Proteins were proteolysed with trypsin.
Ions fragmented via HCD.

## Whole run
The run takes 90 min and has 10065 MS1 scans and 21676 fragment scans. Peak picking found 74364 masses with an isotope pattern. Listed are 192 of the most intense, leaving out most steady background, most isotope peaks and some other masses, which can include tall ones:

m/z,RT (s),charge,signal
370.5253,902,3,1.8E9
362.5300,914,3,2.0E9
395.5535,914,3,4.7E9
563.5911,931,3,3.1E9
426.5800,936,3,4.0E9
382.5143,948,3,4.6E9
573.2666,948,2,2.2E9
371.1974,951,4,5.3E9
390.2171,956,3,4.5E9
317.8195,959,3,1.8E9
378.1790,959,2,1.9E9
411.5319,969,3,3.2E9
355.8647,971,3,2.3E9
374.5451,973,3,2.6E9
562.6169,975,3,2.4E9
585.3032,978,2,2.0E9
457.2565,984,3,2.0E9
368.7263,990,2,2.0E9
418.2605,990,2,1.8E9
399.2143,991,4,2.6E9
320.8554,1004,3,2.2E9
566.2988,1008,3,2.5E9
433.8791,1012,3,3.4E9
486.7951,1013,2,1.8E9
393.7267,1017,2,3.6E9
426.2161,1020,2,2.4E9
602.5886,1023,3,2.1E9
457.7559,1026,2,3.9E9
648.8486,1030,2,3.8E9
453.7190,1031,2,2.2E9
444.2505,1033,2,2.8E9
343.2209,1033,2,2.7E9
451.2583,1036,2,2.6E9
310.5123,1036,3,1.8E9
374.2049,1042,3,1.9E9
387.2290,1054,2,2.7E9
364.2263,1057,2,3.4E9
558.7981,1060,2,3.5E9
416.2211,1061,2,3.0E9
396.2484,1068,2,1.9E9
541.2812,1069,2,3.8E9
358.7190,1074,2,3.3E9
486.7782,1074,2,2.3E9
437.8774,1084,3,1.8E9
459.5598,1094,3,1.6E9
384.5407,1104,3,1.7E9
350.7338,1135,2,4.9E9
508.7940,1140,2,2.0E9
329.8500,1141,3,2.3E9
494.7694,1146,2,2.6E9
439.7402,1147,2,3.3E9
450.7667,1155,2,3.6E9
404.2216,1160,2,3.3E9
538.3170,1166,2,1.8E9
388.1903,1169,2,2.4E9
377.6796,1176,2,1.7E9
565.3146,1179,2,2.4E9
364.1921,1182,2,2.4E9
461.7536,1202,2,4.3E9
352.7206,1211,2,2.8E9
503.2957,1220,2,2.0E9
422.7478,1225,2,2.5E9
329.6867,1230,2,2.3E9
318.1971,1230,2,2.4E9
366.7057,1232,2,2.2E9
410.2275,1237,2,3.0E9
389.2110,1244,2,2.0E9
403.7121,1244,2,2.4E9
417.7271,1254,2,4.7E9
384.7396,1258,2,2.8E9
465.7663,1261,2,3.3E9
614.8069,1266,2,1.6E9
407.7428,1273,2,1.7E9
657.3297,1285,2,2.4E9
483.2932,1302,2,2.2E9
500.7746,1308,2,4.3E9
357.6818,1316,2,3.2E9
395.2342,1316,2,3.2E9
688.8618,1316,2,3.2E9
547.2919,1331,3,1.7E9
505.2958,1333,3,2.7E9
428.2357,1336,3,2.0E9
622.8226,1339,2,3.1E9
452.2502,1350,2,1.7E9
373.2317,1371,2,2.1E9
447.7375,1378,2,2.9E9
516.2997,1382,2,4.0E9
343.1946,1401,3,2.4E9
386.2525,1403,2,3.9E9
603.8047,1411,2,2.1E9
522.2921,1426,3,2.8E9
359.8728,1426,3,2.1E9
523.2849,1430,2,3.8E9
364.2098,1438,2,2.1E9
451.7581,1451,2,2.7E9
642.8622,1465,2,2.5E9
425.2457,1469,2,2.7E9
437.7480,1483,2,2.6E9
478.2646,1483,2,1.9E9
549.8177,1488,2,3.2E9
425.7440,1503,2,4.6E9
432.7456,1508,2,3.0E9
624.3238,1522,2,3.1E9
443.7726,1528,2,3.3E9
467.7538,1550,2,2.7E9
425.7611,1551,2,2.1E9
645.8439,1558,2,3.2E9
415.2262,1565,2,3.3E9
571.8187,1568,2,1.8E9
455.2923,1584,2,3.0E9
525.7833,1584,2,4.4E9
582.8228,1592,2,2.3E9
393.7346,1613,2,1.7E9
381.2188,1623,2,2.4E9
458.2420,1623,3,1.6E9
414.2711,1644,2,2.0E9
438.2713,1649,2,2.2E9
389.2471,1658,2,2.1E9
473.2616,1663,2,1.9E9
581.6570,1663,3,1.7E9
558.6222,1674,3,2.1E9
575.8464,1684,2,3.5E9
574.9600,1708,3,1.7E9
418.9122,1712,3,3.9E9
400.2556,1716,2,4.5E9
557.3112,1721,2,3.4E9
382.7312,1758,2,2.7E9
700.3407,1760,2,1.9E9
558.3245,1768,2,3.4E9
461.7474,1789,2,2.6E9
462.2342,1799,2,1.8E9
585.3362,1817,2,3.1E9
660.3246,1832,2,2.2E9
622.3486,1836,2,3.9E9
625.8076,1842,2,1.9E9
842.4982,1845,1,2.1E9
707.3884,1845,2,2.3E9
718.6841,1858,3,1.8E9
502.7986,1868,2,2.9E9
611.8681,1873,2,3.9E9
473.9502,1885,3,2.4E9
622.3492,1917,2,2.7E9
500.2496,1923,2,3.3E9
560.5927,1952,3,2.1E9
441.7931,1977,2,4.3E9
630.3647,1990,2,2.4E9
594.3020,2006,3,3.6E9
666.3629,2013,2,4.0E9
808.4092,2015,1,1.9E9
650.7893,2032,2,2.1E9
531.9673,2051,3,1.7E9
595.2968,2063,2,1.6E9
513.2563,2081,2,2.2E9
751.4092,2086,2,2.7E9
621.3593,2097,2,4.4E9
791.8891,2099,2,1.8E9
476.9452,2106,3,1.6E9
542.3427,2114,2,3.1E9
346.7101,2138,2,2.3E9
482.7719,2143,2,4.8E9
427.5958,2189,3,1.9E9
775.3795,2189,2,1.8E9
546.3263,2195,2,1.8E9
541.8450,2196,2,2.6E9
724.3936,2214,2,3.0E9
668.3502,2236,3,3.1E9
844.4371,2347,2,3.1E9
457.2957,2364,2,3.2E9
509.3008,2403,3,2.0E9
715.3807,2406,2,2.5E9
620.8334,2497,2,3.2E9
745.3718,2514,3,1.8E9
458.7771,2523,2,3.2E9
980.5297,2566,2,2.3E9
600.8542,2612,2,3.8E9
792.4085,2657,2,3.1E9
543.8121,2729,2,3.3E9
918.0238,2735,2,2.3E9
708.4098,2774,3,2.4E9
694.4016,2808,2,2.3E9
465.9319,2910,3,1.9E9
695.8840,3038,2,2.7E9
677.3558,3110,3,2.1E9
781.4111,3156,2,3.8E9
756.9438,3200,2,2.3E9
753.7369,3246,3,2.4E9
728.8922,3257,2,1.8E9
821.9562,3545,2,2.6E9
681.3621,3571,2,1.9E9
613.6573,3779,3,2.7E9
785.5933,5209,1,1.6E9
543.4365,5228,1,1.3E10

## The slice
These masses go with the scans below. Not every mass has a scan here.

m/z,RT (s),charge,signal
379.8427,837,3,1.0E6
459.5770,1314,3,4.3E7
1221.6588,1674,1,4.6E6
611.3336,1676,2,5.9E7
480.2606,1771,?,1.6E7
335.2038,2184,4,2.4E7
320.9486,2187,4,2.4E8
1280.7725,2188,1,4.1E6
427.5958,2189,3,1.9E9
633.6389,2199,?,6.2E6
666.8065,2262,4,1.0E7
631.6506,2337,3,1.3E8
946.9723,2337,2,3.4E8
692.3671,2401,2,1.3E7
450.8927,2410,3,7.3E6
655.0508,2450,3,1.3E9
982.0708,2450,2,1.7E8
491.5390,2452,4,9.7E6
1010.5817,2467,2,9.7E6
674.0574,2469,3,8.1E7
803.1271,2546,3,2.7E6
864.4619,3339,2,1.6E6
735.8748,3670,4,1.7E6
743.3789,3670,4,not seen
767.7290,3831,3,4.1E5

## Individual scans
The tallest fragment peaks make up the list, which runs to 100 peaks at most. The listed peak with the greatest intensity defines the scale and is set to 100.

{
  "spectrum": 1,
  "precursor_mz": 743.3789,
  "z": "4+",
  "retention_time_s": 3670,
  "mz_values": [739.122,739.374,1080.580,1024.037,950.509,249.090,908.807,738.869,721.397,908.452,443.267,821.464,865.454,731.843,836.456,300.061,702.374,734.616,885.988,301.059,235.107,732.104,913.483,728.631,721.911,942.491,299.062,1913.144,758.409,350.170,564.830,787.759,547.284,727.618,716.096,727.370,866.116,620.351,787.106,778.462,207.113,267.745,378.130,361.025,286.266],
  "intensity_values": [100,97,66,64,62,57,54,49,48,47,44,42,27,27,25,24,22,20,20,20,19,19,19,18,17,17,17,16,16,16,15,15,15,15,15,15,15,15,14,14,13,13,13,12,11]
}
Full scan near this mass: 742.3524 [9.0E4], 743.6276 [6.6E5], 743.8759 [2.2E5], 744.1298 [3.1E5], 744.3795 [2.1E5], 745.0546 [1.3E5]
Rank 1: M[+15.9949]TESFAQLFEESLK[+57.0215]EIETRPGSIVR
How sure: 15%
Also possible: M[+15.9949]TESFAQLFEESLKE[+57.0215]IETRPGSIVR, probability 10%; M[+15.9949]TESFAQLFEESLKEIE[+57.0215]TRPGSIVR, probability 10%
The doubt is over which residue is modified.
Identified fragments for the first candidate:
ion	m/z
SF-CO internal	207.113
SF internal	235.107
b_2+	249.090
b_3+	378.130
y_8++	443.267
y_12++	721.397
precursor-H2O++++	738.869
precursor-NH3++++	739.122
precursor-NH3++++ iso1	739.374
y_20+++	787.106
y_14++	821.464
y_15++	885.988
y_16++	950.509
y_17++	1024.037
y_18++	1080.580

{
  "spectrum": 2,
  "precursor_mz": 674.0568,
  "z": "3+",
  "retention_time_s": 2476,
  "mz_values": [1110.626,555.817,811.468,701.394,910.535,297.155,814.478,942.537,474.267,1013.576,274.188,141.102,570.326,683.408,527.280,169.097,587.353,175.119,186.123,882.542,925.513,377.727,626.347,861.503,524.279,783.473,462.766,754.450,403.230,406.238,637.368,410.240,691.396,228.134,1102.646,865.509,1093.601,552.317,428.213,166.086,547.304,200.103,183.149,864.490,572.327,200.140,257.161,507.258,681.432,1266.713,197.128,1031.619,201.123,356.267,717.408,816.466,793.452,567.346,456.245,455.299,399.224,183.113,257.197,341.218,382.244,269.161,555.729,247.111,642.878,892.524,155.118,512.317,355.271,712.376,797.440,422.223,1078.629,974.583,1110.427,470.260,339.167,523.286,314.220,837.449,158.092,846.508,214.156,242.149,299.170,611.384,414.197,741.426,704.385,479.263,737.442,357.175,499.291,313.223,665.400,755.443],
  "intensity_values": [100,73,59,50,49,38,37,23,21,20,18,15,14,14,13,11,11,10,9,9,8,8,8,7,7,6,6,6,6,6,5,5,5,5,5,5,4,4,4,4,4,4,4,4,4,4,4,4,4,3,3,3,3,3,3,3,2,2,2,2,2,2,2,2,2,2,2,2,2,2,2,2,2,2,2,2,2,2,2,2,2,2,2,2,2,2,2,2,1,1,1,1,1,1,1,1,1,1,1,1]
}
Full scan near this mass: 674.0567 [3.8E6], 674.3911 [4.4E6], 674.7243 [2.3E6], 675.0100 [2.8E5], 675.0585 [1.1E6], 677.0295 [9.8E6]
Rank 1: [+57.0215]-KVVADIAGVPAQINIAEVR
How sure: 70%
Also possible: K[+57.0215]VVADIAGVPAQINIAEVR, probability 20%
The doubt is over which residue is modified.
Identified fragments for the first candidate:
ion	m/z
PA-CO internal	141.102
y_1-NH3+	158.092
PA internal	169.097
y_1+	175.119
b_1+	186.123
VP internal	197.128
AQ internal	200.103
IN-CO internal	200.140
QI-CO internal	214.156
IN internal	228.134
QI internal	242.149
y_2-NH3+	257.161
a_2+	257.197
y_2+	274.188
PAQ internal	297.155
NIA internal	299.170
INI internal	341.218
a_3+	356.267
DIAG internal	357.175
b_7++	377.727
VADI internal	399.224
y_3+	403.230
b_8++	406.238
PAQI internal	410.240
NIAE internal	428.213
b_4+	455.299
y_8-H2O++	462.766
y_4+	474.267
PAQIN internal	524.279
y_10-NH3++	547.304
b_5-H2O+	552.317
y_10++	555.817
b_5+	570.326
y_5+	587.353
PAQINI internal	637.368
b_6-H2O+	665.400
b_6+	683.408
y_6+	701.394
b_14++	717.408
b_7+	754.450
a_8+	783.473
b_8-H2O+	793.452
b_8+	811.468
y_7+	814.478
a_9+	882.542
b_9-H2O+	892.524
b_9+	910.535
y_8-NH3+	925.513
y_8+	942.537
y_9+	1013.576
b_11+	1078.629
y_10-NH3+	1093.601
y_10+	1110.626
y_12+	1266.713

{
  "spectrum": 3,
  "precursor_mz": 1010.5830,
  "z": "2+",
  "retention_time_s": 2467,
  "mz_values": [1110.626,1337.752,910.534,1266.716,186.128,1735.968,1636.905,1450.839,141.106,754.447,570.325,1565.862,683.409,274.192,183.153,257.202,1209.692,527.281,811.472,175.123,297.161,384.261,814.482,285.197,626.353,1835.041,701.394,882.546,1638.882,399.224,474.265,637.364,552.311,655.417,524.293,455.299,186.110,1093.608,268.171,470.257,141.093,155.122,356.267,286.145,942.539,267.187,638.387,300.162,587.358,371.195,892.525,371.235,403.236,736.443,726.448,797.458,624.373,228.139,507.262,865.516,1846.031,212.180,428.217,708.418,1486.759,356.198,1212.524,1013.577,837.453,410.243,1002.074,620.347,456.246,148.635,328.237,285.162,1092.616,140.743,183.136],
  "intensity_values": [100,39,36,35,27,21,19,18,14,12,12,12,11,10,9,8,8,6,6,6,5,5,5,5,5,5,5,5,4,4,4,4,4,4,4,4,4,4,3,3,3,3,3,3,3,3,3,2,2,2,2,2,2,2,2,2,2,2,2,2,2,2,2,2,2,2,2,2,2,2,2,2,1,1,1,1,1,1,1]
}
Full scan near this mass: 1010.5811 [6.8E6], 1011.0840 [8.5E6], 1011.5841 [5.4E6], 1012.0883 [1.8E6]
Rank 1: [+57.0215]-KVVADIAGVPAQINIAEVR
How sure: 85%
Also possible: K[+57.0215]VVADIAGVPAQINIAEVR, probability 5%
The doubt is over which residue is modified.
Identified fragments for the first candidate:
ion	m/z
y_2+	274.192
a_3+	356.267
ADIA internal	371.195
b_3+	384.261
VADI internal	399.224
y_3+	403.236
PAQI internal	410.243
NIAE internal	428.217
b_4+	455.299
y_4+	474.265
b_5-H2O+	552.311
b_5+	570.325
y_5+	587.358
PAQINI internal	637.364
a_6+	655.417
b_6+	683.409
y_6+	701.394
a_7+	726.448
b_7-H2O+	736.443
b_7+	754.447
y_7-NH3+	797.458
b_8+	811.472
y_7+	814.482
a_9+	882.546
b_9-H2O+	892.525
b_9+	910.534
y_8+	942.539
precursor-NH3++	1002.074
y_9+	1013.577
y_10-H2O+	1092.616
y_10-NH3+	1093.608
y_10+	1110.626
y_11+	1209.692
y_12+	1266.716
y_13+	1337.752
y_14+	1450.839
y_15+	1565.862
y_16+	1636.905
y_17+	1735.968
y_18+	1835.041
b_18+	1846.031

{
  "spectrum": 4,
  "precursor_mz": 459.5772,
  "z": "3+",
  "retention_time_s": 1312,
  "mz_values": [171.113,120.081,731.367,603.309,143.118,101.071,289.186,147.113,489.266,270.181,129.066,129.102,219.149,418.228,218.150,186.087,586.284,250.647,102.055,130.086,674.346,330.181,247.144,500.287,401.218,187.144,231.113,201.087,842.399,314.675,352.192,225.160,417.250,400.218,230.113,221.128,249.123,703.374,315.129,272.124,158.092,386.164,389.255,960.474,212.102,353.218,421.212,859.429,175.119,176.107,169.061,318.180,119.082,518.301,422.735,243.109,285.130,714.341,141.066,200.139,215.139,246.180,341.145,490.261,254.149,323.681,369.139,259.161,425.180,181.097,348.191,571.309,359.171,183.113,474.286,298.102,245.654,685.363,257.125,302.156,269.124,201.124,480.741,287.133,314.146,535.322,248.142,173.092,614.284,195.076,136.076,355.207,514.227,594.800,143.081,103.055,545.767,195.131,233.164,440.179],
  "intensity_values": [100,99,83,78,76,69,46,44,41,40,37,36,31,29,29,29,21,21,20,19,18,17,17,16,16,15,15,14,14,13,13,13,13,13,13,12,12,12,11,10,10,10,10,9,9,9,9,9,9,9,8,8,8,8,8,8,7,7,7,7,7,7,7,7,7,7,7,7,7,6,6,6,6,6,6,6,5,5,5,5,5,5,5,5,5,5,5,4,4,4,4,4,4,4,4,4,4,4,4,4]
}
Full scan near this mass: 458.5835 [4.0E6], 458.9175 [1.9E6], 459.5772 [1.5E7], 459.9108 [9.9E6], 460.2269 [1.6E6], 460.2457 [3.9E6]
Rank 1: VAVFTQGANAEAAK
How sure: 99%
Also possible: n/a
Identified fragments:
ion	m/z
immonium Q	101.071
immonium E	102.055
immonium F	120.081
GA internal	129.066
y_1-H2O+	129.102
y_1-NH3+	130.086
AA internal	143.081
a_2+	143.118
y_1+	147.113
QG-CO internal	158.092
b_2+	171.113
AE-CO internal	173.092
QG internal	186.087
y_2-H2O+	200.139
AE internal	201.087
y_2-NH3+	201.124
TQ-H2O internal	212.102
y_2+	218.150
VF-CO internal	219.149
FT-CO internal	221.128
TQ internal	230.113
FT-H2O internal	231.113
GAN internal	243.109
VF internal	247.144
FT internal	249.123
QGA internal	257.125
TQG-H2O internal	269.124
b_3+	270.181
AEA internal	272.124
TQG internal	287.133
y_3+	289.186
y_6++	302.156
GANA internal	314.146
NAE internal	315.129
AVF internal	318.180
VFT-H2O internal	330.181
VFT internal	348.191
ANAE internal	386.164
a_4+	389.255
y_4-H2O+	400.218
b_4+	417.250
y_4+	418.228
y_9-H2O++	421.212
y_10++	480.741
y_5+	489.266
b_5-H2O+	500.287
b_5+	518.301
y_6-NH3+	586.284
y_12-H2O++	594.800
y_6+	603.309
y_7+	674.346
b_7-H2O+	685.363
b_7+	703.374
y_8-NH3+	714.341
y_8+	731.367
y_9-NH3+	842.399
y_9+	859.429
y_10+	960.474

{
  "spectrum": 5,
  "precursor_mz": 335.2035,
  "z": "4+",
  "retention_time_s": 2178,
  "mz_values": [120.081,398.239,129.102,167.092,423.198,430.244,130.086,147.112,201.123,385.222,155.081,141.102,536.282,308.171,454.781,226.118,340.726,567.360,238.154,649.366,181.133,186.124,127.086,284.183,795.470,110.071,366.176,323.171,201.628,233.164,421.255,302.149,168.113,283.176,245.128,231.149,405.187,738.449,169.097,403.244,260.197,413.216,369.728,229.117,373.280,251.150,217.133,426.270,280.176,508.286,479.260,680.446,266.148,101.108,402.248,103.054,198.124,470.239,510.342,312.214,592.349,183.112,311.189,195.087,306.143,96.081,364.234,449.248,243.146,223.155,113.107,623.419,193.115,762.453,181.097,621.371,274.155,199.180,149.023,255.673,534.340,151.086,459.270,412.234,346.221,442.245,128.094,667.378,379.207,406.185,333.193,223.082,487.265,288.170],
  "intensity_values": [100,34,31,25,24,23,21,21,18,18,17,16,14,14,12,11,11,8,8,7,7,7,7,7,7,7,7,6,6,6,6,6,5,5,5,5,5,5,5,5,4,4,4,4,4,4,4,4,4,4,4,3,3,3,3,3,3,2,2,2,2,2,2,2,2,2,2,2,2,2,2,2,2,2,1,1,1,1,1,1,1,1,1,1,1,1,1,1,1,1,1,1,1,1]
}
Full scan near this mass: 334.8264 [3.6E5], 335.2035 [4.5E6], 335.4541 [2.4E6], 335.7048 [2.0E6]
Rank 1: KGPFIDLH[+57.0215]LLK
How sure: 70%
Also possible: n/a
Identified fragments:
ion	m/z
a_1+	101.108
immonium H	110.071
immonium F	120.081
GP-CO internal	127.086
y_1-H2O+	129.102
y_1-NH3+	130.086
y_1+	147.112
GP internal	155.081
b_2-H2O+	168.113
b_2-NH3+	169.097
b_2+	186.124
ID-CO internal	201.123
PF-CO internal	217.133
ID internal	229.117
PF internal	245.128
y_2+	260.197
b_3-NH3+	266.148
LH[+57.0215]-CO internal	280.176
b_3+	283.176
y_4++	284.183
GPF internal	302.149
LH[+57.0215] internal	308.171
y_5++	340.726
y_3+	373.280
y_6++	398.239
a_4+	402.248
b_4-H2O+	412.234
b_4-NH3+	413.216
LH[+57.0215]L internal	421.255
DLH[+57.0215] internal	423.198
b_4+	430.244
y_7++	454.781
LH[+57.0215]LL internal	534.340
IDLH[+57.0215] internal	536.282
y_4+	567.360
y_5+	680.446
y_6+	795.470

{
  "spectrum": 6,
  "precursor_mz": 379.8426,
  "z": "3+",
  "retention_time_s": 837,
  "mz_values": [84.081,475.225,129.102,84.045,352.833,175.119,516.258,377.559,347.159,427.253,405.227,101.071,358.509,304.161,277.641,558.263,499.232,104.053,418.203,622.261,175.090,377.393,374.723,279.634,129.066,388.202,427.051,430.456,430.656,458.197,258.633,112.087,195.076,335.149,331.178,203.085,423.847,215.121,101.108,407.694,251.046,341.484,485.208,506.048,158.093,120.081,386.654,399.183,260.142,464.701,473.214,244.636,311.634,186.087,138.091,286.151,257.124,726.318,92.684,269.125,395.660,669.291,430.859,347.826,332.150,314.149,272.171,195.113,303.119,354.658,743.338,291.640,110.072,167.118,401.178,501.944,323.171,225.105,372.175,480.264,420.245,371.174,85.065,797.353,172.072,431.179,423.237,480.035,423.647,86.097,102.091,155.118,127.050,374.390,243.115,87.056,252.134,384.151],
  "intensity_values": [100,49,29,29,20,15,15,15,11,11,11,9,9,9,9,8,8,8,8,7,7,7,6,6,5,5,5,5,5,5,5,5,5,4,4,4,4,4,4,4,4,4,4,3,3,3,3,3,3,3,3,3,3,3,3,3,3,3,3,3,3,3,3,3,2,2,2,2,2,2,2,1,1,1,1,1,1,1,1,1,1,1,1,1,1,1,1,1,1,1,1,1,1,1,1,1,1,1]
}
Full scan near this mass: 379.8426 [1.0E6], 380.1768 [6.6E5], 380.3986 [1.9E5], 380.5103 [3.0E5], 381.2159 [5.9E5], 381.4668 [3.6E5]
Rank 1: KMAGQM[+15.9949]GNER
How sure: 99%
Also possible: n/a
Identified fragments:
ion	m/z
immonium E-H2O	84.045
immonium K-NH3	84.081
immonium N	87.056
immonium Q	101.071
a_1+	101.108
immonium M	104.053
immonium R-NH3	112.087
y_1-NH3+	158.093
y_1+	175.119
b_2-NH3+	243.115
AGQ internal	257.124
b_5++	258.633
b_2+	260.142
y_5-CH4SO++	279.634
y_2-H2O+	286.151
y_5-NH3++	303.119
y_2+	304.161
y_5++	311.634
b_3-NH3+	314.149
b_3+	331.178
b_6++	332.150
precursor-CH4SO+++	358.509
b_4-NH3+	371.174
b_4+	388.202
y_7-NH3++	395.660
y_3-NH3+	401.178
y_3+	418.203
y_8-NH3++	431.179
y_4-NH3+	458.197
y_4+	475.225
b_5-NH3+	499.232
b_5+	516.258
y_5-CH4SO+	558.263
y_5+	622.261
y_7-CH4SO+	743.338

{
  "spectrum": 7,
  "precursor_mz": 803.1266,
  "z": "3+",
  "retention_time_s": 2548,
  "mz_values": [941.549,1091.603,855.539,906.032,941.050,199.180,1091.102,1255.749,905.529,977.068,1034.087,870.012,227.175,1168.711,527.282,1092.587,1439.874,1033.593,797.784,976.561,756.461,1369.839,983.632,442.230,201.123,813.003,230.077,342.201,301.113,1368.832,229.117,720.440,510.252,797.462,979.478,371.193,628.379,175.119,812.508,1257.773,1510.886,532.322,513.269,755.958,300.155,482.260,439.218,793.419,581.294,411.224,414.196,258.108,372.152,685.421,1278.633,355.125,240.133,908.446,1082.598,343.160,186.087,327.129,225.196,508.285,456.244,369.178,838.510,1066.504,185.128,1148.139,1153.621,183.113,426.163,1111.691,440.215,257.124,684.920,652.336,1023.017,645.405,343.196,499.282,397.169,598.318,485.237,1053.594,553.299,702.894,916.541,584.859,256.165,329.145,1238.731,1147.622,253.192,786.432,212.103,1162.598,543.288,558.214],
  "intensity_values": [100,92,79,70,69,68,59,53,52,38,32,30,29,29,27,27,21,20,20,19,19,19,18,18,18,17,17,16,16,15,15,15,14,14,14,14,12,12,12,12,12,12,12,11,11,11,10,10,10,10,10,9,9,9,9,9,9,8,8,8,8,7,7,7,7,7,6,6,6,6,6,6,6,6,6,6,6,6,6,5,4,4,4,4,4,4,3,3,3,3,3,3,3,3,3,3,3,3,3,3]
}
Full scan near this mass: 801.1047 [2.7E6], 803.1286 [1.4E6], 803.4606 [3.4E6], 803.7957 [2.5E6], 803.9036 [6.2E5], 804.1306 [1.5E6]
Rank 1: LLDNAAADLAAISGQKPLITK[+57.0215]AR
How sure: 70%
Also possible: n/a
Identified fragments:
ion	m/z
y_1+	175.119
IS-H2O internal	183.113
LA internal	185.128
NA internal	186.087
a_2+	199.180
IS internal	201.123
b_2+	227.175
LD internal	229.117
DN internal	230.077
LAA internal	256.165
NAA internal	257.124
AAD internal	258.108
ADL internal	300.155
DNA internal	301.113
AAAD internal	329.145
b_3+	342.201
LDN internal	343.160
AAIS internal	343.196
AADL internal	371.193
DNAA internal	372.152
LDNA internal	414.196
b_4-NH3+	439.218
b_4+	456.244
b_5-NH3+	510.252
b_5+	527.282
y_4+	532.322
b_6-NH3+	581.294
y_10++	584.859
b_6+	598.318
y_11++	628.379
y_5+	645.405
b_7-NH3+	652.336
y_12++	684.920
y_12++ iso1	685.421
y_13++	720.440
y_14++	755.958
y_14++ iso1	756.461
precursor-NH3+++	797.462
y_15++	812.508
y_15++ iso1	813.003
y_7-NH3+	838.510
y_7+	855.539
y_16++	870.012
y_17++	905.529
y_17++ iso1	906.032
y_18++	941.050
y_18++ iso1	941.549
y_19++	976.561
y_19++ iso1	977.068
y_8+	983.632
y_20++	1033.593
y_20++ iso1	1034.087
y_21-NH3++	1082.598
y_21++	1091.102
y_21++ iso1	1091.603
y_9+	1111.691
y_10+	1168.711
y_11-NH3+	1238.731
y_11+	1255.749
y_12+	1368.832
y_12+ iso1	1369.839
y_13+	1439.874
y_14+	1510.886

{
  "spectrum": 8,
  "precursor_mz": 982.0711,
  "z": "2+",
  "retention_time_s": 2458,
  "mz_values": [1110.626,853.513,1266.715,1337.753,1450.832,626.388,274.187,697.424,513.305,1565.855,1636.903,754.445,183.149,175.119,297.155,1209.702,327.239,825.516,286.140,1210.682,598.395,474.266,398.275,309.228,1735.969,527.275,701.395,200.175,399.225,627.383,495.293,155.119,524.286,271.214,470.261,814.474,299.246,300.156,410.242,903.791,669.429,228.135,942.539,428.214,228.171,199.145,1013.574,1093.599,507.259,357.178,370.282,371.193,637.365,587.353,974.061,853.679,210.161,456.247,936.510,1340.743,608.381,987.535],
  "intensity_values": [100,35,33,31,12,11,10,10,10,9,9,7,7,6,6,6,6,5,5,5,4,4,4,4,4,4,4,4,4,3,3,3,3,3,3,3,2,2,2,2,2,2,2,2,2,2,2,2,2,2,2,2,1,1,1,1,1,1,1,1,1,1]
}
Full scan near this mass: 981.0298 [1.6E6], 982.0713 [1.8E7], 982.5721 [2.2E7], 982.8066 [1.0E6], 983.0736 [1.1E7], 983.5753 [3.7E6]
Against scan 3, the neutral mass is about 57.02 Da lighter. Recurring here: that scan's y_10+, y_11+, y_12+, y_13+, y_14+, y_15+, y_16+ and y_17+. Shifted by that mass: scan 3's b_3+ to 327.239, b_4+ to 398.275, b_5+ to 513.305, b_6+ to 626.388, b_7+ to 697.424.
Rank 1: KVVADIAGVPAQINIAEVR
How sure: 99%
Also possible: n/a
Identified fragments:
ion	m/z
y_1+	175.119
VV internal	199.145
a_2+	200.175
b_2-H2O+	210.161
IN internal	228.135
b_2+	228.171
y_2+	274.187
VAD internal	286.140
PAQ internal	297.155
a_3+	299.246
ADI internal	300.156
b_3-H2O+	309.228
b_3+	327.239
DIAG internal	357.178
a_4+	370.282
ADIA internal	371.193
b_4+	398.275
VADI internal	399.225
PAQI internal	410.242
NIAE internal	428.214
y_4+	474.266
b_5-H2O+	495.293
b_5+	513.305
PAQIN internal	524.286
y_5+	587.353
a_6+	598.395
b_6-H2O+	608.381
b_6+	626.388
PAQINI internal	637.365
a_7+	669.429
b_7+	697.424
y_6+	701.395
b_8+	754.445
y_7+	814.474
a_9+	825.516
b_9+	853.513
y_8+	942.539
y_9+	1013.574
y_10-NH3+	1093.599
y_10+	1110.626
y_11+	1209.702
y_12+	1266.715
y_13+	1337.753
y_14+	1450.832
y_15+	1565.855
y_16+	1636.903
y_17+	1735.969

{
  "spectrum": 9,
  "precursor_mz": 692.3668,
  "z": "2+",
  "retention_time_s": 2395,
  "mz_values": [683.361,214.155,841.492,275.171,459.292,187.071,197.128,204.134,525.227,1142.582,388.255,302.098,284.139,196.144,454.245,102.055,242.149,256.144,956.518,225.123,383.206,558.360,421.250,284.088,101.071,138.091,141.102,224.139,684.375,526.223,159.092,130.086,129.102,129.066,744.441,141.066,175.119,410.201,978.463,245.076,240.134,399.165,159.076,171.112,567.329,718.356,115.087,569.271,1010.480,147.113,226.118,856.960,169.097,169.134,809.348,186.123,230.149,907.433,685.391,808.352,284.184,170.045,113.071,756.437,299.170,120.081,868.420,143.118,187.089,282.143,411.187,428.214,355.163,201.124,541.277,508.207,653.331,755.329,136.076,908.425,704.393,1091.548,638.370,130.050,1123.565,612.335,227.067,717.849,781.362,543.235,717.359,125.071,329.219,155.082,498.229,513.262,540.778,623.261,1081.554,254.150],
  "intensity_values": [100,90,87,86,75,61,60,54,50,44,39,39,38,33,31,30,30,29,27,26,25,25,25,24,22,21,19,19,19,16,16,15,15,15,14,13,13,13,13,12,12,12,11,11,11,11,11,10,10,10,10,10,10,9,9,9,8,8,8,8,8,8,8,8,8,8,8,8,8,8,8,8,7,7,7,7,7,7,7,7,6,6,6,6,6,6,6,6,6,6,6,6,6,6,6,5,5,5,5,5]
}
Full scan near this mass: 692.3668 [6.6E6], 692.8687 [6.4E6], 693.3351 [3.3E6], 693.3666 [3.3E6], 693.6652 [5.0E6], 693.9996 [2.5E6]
Rank 1: no peptide assigned

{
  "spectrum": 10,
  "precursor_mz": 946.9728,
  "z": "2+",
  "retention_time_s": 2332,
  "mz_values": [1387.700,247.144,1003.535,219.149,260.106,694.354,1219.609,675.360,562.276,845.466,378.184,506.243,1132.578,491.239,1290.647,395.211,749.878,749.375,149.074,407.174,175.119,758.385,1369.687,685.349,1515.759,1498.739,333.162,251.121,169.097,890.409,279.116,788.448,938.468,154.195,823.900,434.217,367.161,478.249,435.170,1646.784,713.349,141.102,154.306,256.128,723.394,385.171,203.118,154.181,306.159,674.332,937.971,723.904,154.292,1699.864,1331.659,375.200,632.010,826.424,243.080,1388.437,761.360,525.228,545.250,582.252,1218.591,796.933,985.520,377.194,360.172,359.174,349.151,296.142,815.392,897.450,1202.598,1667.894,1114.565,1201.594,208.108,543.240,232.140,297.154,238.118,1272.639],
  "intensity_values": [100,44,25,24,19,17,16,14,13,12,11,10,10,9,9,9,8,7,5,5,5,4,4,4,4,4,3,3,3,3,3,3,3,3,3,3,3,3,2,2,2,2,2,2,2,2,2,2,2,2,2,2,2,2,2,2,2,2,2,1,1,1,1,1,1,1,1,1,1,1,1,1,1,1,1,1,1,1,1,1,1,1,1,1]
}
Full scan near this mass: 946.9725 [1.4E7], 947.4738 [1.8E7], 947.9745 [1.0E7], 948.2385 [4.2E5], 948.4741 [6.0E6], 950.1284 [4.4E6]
Rank 1: VFMQPASEGTGIIAGGAMR
How sure: 99%
Also possible: n/a
Identified fragments:
ion	m/z
PA-CO internal	141.102
PA internal	169.097
y_1+	175.119
a_2+	219.149
PAS-H2O internal	238.118
b_2+	247.144
FM-CO internal	251.121
PAS internal	256.128
MQ internal	260.106
FM internal	279.116
QPA internal	297.154
y_2+	306.159
b_3-H2O+	360.172
y_3+	377.194
b_3+	378.184
PASE internal	385.171
FMQ internal	407.174
y_4+	434.217
a_4+	478.249
y_5+	491.239
b_4+	506.243
PASEGT internal	543.240
y_6-NH3+	545.250
y_6+	562.276
b_6+	674.332
y_7+	675.360
y_15-H2O++	685.349
y_15++	694.354
y_16-H2O++	749.375
y_16-H2O++ iso1	749.878
y_16++	758.385
b_7+	761.360
y_8+	788.448
y_17-NH3++	815.392
y_17++	823.900
y_9+	845.466
b_8+	890.409
precursor-H2O++	937.971
precursor-H2O++ iso1	938.468
y_11-H2O+	985.520
y_11+	1003.535
y_12-H2O+	1114.565
y_12+	1132.578
y_13-H2O+	1201.594
y_13-H2O+ iso1	1202.598
b_12+	1218.591
y_13+	1219.609
y_14-H2O+	1272.639
y_14+	1290.647
b_13+	1331.659
y_15-H2O+	1369.687
y_15+	1387.700
b_16-H2O+	1498.739
y_16+	1515.759
y_17+	1646.784

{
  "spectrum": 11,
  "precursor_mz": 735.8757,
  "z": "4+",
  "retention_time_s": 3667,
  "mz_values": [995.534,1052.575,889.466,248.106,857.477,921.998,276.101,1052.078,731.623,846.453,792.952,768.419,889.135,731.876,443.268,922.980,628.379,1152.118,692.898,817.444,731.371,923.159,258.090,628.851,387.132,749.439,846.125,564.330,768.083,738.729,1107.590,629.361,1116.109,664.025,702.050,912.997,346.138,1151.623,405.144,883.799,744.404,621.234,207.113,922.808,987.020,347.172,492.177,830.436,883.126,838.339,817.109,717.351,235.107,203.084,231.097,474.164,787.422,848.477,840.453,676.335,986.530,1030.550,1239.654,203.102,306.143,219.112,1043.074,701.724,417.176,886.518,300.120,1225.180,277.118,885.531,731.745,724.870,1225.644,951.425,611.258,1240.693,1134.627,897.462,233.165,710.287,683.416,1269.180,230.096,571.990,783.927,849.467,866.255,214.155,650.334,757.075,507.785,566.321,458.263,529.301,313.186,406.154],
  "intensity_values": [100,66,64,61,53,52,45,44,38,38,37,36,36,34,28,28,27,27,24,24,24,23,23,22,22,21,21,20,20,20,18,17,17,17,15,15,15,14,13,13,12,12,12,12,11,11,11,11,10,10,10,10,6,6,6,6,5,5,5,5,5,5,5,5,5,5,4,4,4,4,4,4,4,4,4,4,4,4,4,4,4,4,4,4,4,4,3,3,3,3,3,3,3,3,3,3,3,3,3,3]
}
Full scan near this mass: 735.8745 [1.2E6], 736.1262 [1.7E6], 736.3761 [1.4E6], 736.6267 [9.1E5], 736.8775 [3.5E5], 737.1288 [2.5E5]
Rank 1: [+43.0058]-MTESFAQLFEESLKEIETRPGSIVR
How sure: 75%
Also possible: n/a
Identified fragments:
ion	m/z
TE-CO internal	203.102
SF-CO internal	207.113
FA internal	219.112
TE internal	231.097
SF internal	235.107
a_2+	248.106
b_2-H2O+	258.090
b_2+	276.101
FE internal	277.118
SFA internal	306.143
AQL internal	313.186
FAQ internal	347.172
b_3-H2O+	387.132
b_3+	405.144
y_8++	443.268
ESLK internal	458.263
b_4-H2O+	474.164
b_4+	492.177
y_9++	507.785
y_10++	564.330
y_15+++	571.990
b_5-H2O+	621.234
y_6+	628.379
y_11++	628.851
y_17+++	664.025
y_12++	692.898
y_18+++	701.724
b_6+	710.287
precursor-H2O++++	731.371
precursor-NH3++++	731.623
precursor-NH3++++ iso1	731.876
y_19+++	744.404
y_13++	749.439
y_20+++	768.083
y_20+++ iso1	768.419
y_14++	792.952
y_21+++	817.109
y_21+++ iso1	817.444
b_7+	838.339
y_22+++	846.125
y_22+++ iso1	846.453
y_15-H2O++	848.477
y_15++	857.477
y_8+	885.531
y_23+++	889.135
y_23+++ iso1	889.466
y_16-H2O++	912.997
y_16++	921.998
b_8+	951.425
y_17-H2O++	986.530
y_17-NH3++	987.020
y_17++	995.534
y_18-H2O++	1043.074
y_18++	1052.078
y_18++ iso1	1052.575
y_19-NH3++	1107.590
y_19++	1116.109
y_20++	1151.623
y_20++ iso1	1152.118
y_11-NH3+	1239.654

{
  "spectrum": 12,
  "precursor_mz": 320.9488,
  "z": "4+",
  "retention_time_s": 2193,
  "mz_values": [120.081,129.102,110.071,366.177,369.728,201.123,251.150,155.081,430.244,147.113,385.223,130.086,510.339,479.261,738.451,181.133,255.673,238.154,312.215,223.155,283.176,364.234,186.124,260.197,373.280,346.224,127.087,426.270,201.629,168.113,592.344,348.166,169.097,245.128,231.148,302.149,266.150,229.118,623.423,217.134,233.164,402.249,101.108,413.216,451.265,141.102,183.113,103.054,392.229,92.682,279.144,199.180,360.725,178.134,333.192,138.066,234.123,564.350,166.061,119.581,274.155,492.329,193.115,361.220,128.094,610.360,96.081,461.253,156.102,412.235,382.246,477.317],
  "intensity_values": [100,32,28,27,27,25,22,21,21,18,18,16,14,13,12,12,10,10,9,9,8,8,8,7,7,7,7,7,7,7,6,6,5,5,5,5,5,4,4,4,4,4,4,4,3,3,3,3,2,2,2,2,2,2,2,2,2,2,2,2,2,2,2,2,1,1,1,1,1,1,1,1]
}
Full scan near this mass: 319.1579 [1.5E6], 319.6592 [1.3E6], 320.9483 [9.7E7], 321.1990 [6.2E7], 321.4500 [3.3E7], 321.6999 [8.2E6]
Rank 1: KGPFIDLHLLK
How sure: 99%
Also possible: n/a
Identified fragments:
ion	m/z
a_1+	101.108
immonium H	110.071
immonium F	120.081
GP-CO internal	127.087
y_1-H2O+	129.102
y_1-NH3+	130.086
y_1+	147.113
GP internal	155.081
b_2-H2O+	168.113
b_2-NH3+	169.097
b_2+	186.124
ID-CO internal	201.123
PF-CO internal	217.134
LH-CO internal	223.155
ID internal	229.118
PF internal	245.128
LH internal	251.150
y_4++	255.673
y_2+	260.197
b_3-NH3+	266.150
b_3+	283.176
GPF internal	302.149
y_5++	312.215
y_6-H2O++	360.725
y_6-NH3++	361.220
LHL internal	364.234
DLH internal	366.177
y_6++	369.728
y_3+	373.280
a_4+	402.249
b_4-H2O+	412.235
b_4-NH3+	413.216
y_7++	426.270
b_4+	430.244
LHLL internal	477.317
IDLH internal	479.261
y_4-H2O+	492.329
y_4+	510.339
y_5+	623.423
y_6+	738.451

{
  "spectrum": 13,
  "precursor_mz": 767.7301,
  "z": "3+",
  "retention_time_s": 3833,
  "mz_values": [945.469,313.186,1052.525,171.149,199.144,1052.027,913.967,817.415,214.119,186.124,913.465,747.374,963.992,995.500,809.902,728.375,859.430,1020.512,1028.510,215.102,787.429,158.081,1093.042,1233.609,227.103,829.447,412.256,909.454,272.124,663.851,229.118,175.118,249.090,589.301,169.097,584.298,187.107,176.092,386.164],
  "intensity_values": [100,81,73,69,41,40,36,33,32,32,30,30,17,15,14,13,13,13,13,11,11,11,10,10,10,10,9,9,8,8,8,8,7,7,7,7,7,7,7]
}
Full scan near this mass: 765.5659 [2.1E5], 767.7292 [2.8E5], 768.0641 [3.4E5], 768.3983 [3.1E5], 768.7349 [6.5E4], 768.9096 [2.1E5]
Rank 1: VVNVGDVVEVM[+15.9949]VLDIDEERR
How sure: 90%
Also possible: n/a
Identified fragments:
ion	m/z
a_2+	171.149
y_1+	175.118
VN-CO internal	186.124
DV-CO internal	187.107
b_2+	199.144
VN internal	214.119
DV internal	215.102
VE internal	229.118
VGD internal	272.124
b_3+	313.186
NVGD internal	386.164
b_4+	412.256
b_6+	584.298
y_4+	589.301
y_13++	809.902
y_6+	817.415
y_14++	859.430
y_16-CH4SO++	913.465
y_16-CH4SO++ iso1	913.967
y_16++	945.469
y_8-NH3+	1028.510
y_18++	1052.027
y_18++ iso1	1052.525
y_19-NH3++	1093.042

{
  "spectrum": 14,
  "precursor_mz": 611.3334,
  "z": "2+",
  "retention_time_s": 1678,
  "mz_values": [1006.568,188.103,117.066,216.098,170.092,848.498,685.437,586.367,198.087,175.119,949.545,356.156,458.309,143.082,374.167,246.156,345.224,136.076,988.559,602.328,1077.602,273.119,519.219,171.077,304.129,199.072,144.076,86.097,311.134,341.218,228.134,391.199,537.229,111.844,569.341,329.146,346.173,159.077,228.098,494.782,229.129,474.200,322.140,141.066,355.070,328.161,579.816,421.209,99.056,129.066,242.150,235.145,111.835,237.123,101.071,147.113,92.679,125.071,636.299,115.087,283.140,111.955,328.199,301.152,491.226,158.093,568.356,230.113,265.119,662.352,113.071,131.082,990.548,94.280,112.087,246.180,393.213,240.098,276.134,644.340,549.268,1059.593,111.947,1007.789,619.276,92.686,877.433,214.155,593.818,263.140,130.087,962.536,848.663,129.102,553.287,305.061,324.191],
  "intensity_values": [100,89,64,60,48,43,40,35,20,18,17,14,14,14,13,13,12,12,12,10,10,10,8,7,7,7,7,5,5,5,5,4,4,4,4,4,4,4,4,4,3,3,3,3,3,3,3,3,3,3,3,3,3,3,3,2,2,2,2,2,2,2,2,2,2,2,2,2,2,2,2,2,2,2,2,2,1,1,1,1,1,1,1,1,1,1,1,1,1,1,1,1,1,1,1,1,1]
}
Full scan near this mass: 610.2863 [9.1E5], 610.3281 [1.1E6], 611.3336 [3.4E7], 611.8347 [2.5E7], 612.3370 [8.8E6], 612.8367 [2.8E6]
Rank 1: [+57.0215]-SAGTYVQIVAR
How sure: 85%
Also possible: n/a
Identified fragments:
ion	m/z
immonium L/I	86.097
immonium Q	101.071
immonium R-NH3	112.087
a_1+	117.066
AG internal	129.066
GT-CO internal	131.082
immonium Y	136.076
GT-H2O internal	141.066
y_1-NH3+	158.093
GT internal	159.077
y_1+	175.119
a_2+	188.103
b_2-H2O+	198.087
QI-CO internal	214.155
b_2+	216.098
VQ internal	228.134
y_2-NH3+	229.129
AGT internal	230.113
YV-CO internal	235.145
TY-CO internal	237.123
QI internal	242.150
y_2+	246.156
YV internal	263.140
TY internal	265.119
b_3+	273.119
GTY-H2O internal	304.129
GTY internal	322.140
y_3-NH3+	328.199
VQI internal	341.218
y_3+	345.224
a_4+	346.173
b_4-H2O+	356.156
b_4+	374.167
YVQ internal	391.199
GTYV internal	421.209
y_4+	458.309
y_9-H2O++	494.782
b_5-H2O+	519.219
b_5+	537.229
y_5-NH3+	569.341
y_5+	586.367
precursor-H2O++	602.328
b_6+	636.299
y_6+	685.437
y_7+	848.498
b_8+	877.433
y_8+	949.545
y_9-H2O+	988.559
y_9+	1006.568
y_10-H2O+	1059.593
y_10+	1077.602

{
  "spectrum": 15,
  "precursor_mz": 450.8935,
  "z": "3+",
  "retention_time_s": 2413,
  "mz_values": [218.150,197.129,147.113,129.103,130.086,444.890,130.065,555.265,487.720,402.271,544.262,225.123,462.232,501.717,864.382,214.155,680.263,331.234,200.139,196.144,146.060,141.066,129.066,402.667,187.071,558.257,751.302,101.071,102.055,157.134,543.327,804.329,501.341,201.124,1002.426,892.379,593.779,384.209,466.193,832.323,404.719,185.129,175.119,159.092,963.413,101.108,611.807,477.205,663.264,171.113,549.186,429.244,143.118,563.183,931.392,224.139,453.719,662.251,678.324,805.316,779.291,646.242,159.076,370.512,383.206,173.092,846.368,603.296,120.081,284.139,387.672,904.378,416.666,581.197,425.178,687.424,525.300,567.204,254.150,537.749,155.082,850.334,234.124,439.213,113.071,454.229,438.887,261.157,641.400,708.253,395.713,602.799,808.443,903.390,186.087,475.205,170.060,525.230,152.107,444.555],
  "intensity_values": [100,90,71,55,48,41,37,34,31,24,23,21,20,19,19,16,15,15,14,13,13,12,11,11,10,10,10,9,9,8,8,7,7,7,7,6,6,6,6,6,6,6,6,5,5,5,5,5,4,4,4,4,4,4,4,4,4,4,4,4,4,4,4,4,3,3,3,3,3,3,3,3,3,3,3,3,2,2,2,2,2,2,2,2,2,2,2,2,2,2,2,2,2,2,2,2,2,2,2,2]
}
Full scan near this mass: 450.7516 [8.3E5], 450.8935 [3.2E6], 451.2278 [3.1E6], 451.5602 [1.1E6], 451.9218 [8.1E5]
Rank 1: QLGEDPWVAIAK with an aluminium ion in place of three protons (+23.958 Da) (unlocalised)
How sure: 90%
Also possible: n/a
Identified fragments:
ion	m/z
a_1+	101.071
immonium K	101.108
immonium E	102.055
y_1-H2O+	129.103
y_1-NH3+	130.086
LG-CO internal	143.118
y_1+	147.113
AI-CO internal	157.134
GE-CO internal	159.076
immonium W	159.092
LG internal	171.113
AI internal	185.129
GE internal	187.071
y_2-H2O+	200.139
y_2-NH3+	201.124
a_2+	214.155
y_2+	218.150
b_2-H2O+	224.139
b_2-NH3+	225.123
PW internal	284.139
y_3+	331.234
y_10+++	370.512
PWV internal	383.206
y_4+	402.271
precursor-H2O+++	444.890
y_8-NH3++	453.719
y_8++	462.232
y_5+	501.341
b_5-H2O+	549.186
y_10++	555.265
b_5+	567.204
y_11-H2O++	602.799
y_11-NH3++	603.296
y_11++	611.807
b_6-H2O+	646.242
y_6+	687.424
b_7-H2O+	832.323
b_7+	850.334
b_8-H2O+	931.392
b_9-H2O+	1002.426

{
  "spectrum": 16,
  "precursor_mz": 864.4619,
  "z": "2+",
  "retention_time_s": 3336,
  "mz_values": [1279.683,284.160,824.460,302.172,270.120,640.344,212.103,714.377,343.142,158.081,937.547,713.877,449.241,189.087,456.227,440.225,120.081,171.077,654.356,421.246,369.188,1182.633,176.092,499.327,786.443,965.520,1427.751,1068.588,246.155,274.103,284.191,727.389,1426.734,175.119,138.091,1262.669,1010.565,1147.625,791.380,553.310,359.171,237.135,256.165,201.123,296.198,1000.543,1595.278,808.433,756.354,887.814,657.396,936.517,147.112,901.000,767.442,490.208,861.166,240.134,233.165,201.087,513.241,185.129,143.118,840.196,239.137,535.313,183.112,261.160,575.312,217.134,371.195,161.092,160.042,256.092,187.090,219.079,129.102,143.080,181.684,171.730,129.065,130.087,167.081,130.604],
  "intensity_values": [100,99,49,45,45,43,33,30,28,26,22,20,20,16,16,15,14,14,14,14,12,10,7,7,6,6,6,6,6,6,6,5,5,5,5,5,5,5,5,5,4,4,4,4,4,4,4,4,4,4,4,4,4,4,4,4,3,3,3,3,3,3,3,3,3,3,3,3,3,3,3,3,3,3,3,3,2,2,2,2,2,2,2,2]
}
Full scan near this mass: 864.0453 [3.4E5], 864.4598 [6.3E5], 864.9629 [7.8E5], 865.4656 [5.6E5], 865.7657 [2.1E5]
Rank 1: STIFPNMIGLTIAVHN
How sure: 99%
Also possible: n/a
Identified fragments:
ion	m/z
immonium F	120.081
a_2+	161.092
b_2-H2O+	171.077
IA internal	185.129
b_2+	189.087
PN internal	212.103
IF-CO internal	233.165
VH internal	237.135
IF internal	261.160
y_2+	270.120
b_3-H2O+	284.160
b_3+	302.172
PNM internal	343.142
FPN internal	359.171
y_3+	369.188
a_4+	421.246
y_4+	440.225
b_4+	449.241
PNMI internal	456.227
y_5+	553.310
y_12++	640.344
y_6+	654.356
y_13++	713.877
y_13++ iso1	714.377
y_7+	767.442
b_7+	791.380
y_8+	824.460
y_9+	937.547
y_10+	1068.588
y_11+	1182.633
y_12-NH3+	1262.669
y_12+	1279.683

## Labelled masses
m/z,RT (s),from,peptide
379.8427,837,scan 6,KMAGQM[+15.9949]GNER
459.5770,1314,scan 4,VAVFTQGANAEAAK
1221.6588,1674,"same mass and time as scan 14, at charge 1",[+57.0215]-SAGTYVQIVAR
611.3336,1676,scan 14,[+57.0215]-SAGTYVQIVAR
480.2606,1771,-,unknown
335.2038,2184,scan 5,KGPFIDLH[+57.0215]LLK (uncertain)
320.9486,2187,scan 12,KGPFIDLHLLK
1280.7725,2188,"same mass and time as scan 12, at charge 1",KGPFIDLHLLK
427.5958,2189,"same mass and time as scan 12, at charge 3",KGPFIDLHLLK
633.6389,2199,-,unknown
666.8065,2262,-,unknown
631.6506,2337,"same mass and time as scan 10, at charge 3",VFMQPASEGTGIIAGGAMR
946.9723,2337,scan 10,VFMQPASEGTGIIAGGAMR
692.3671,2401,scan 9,unknown
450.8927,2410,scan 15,"QLGEDPWVAIAK, carrying an aluminium ion in place of three protons (+23.958 Da) at an undetermined site"
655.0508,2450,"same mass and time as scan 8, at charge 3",KVVADIAGVPAQINIAEVR
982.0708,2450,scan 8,KVVADIAGVPAQINIAEVR
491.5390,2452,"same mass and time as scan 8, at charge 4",KVVADIAGVPAQINIAEVR
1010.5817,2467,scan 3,[+57.0215]-KVVADIAGVPAQINIAEVR (site uncertain)
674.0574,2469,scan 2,[+57.0215]-KVVADIAGVPAQINIAEVR (site uncertain)
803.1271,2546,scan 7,LLDNAAADLAAISGQKPLITK[+57.0215]AR (uncertain)
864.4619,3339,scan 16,STIFPNMIGLTIAVHN
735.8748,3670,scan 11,[+43.0058]-MTESFAQLFEESLKEIETRPGSIVR (uncertain)
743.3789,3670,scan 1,M[+15.9949]TESFAQLFEESLK[+57.0215]EIETRPGSIVR (only a guess)
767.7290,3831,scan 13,VVNVGDVVEVM[+15.9949]VLDIDEERR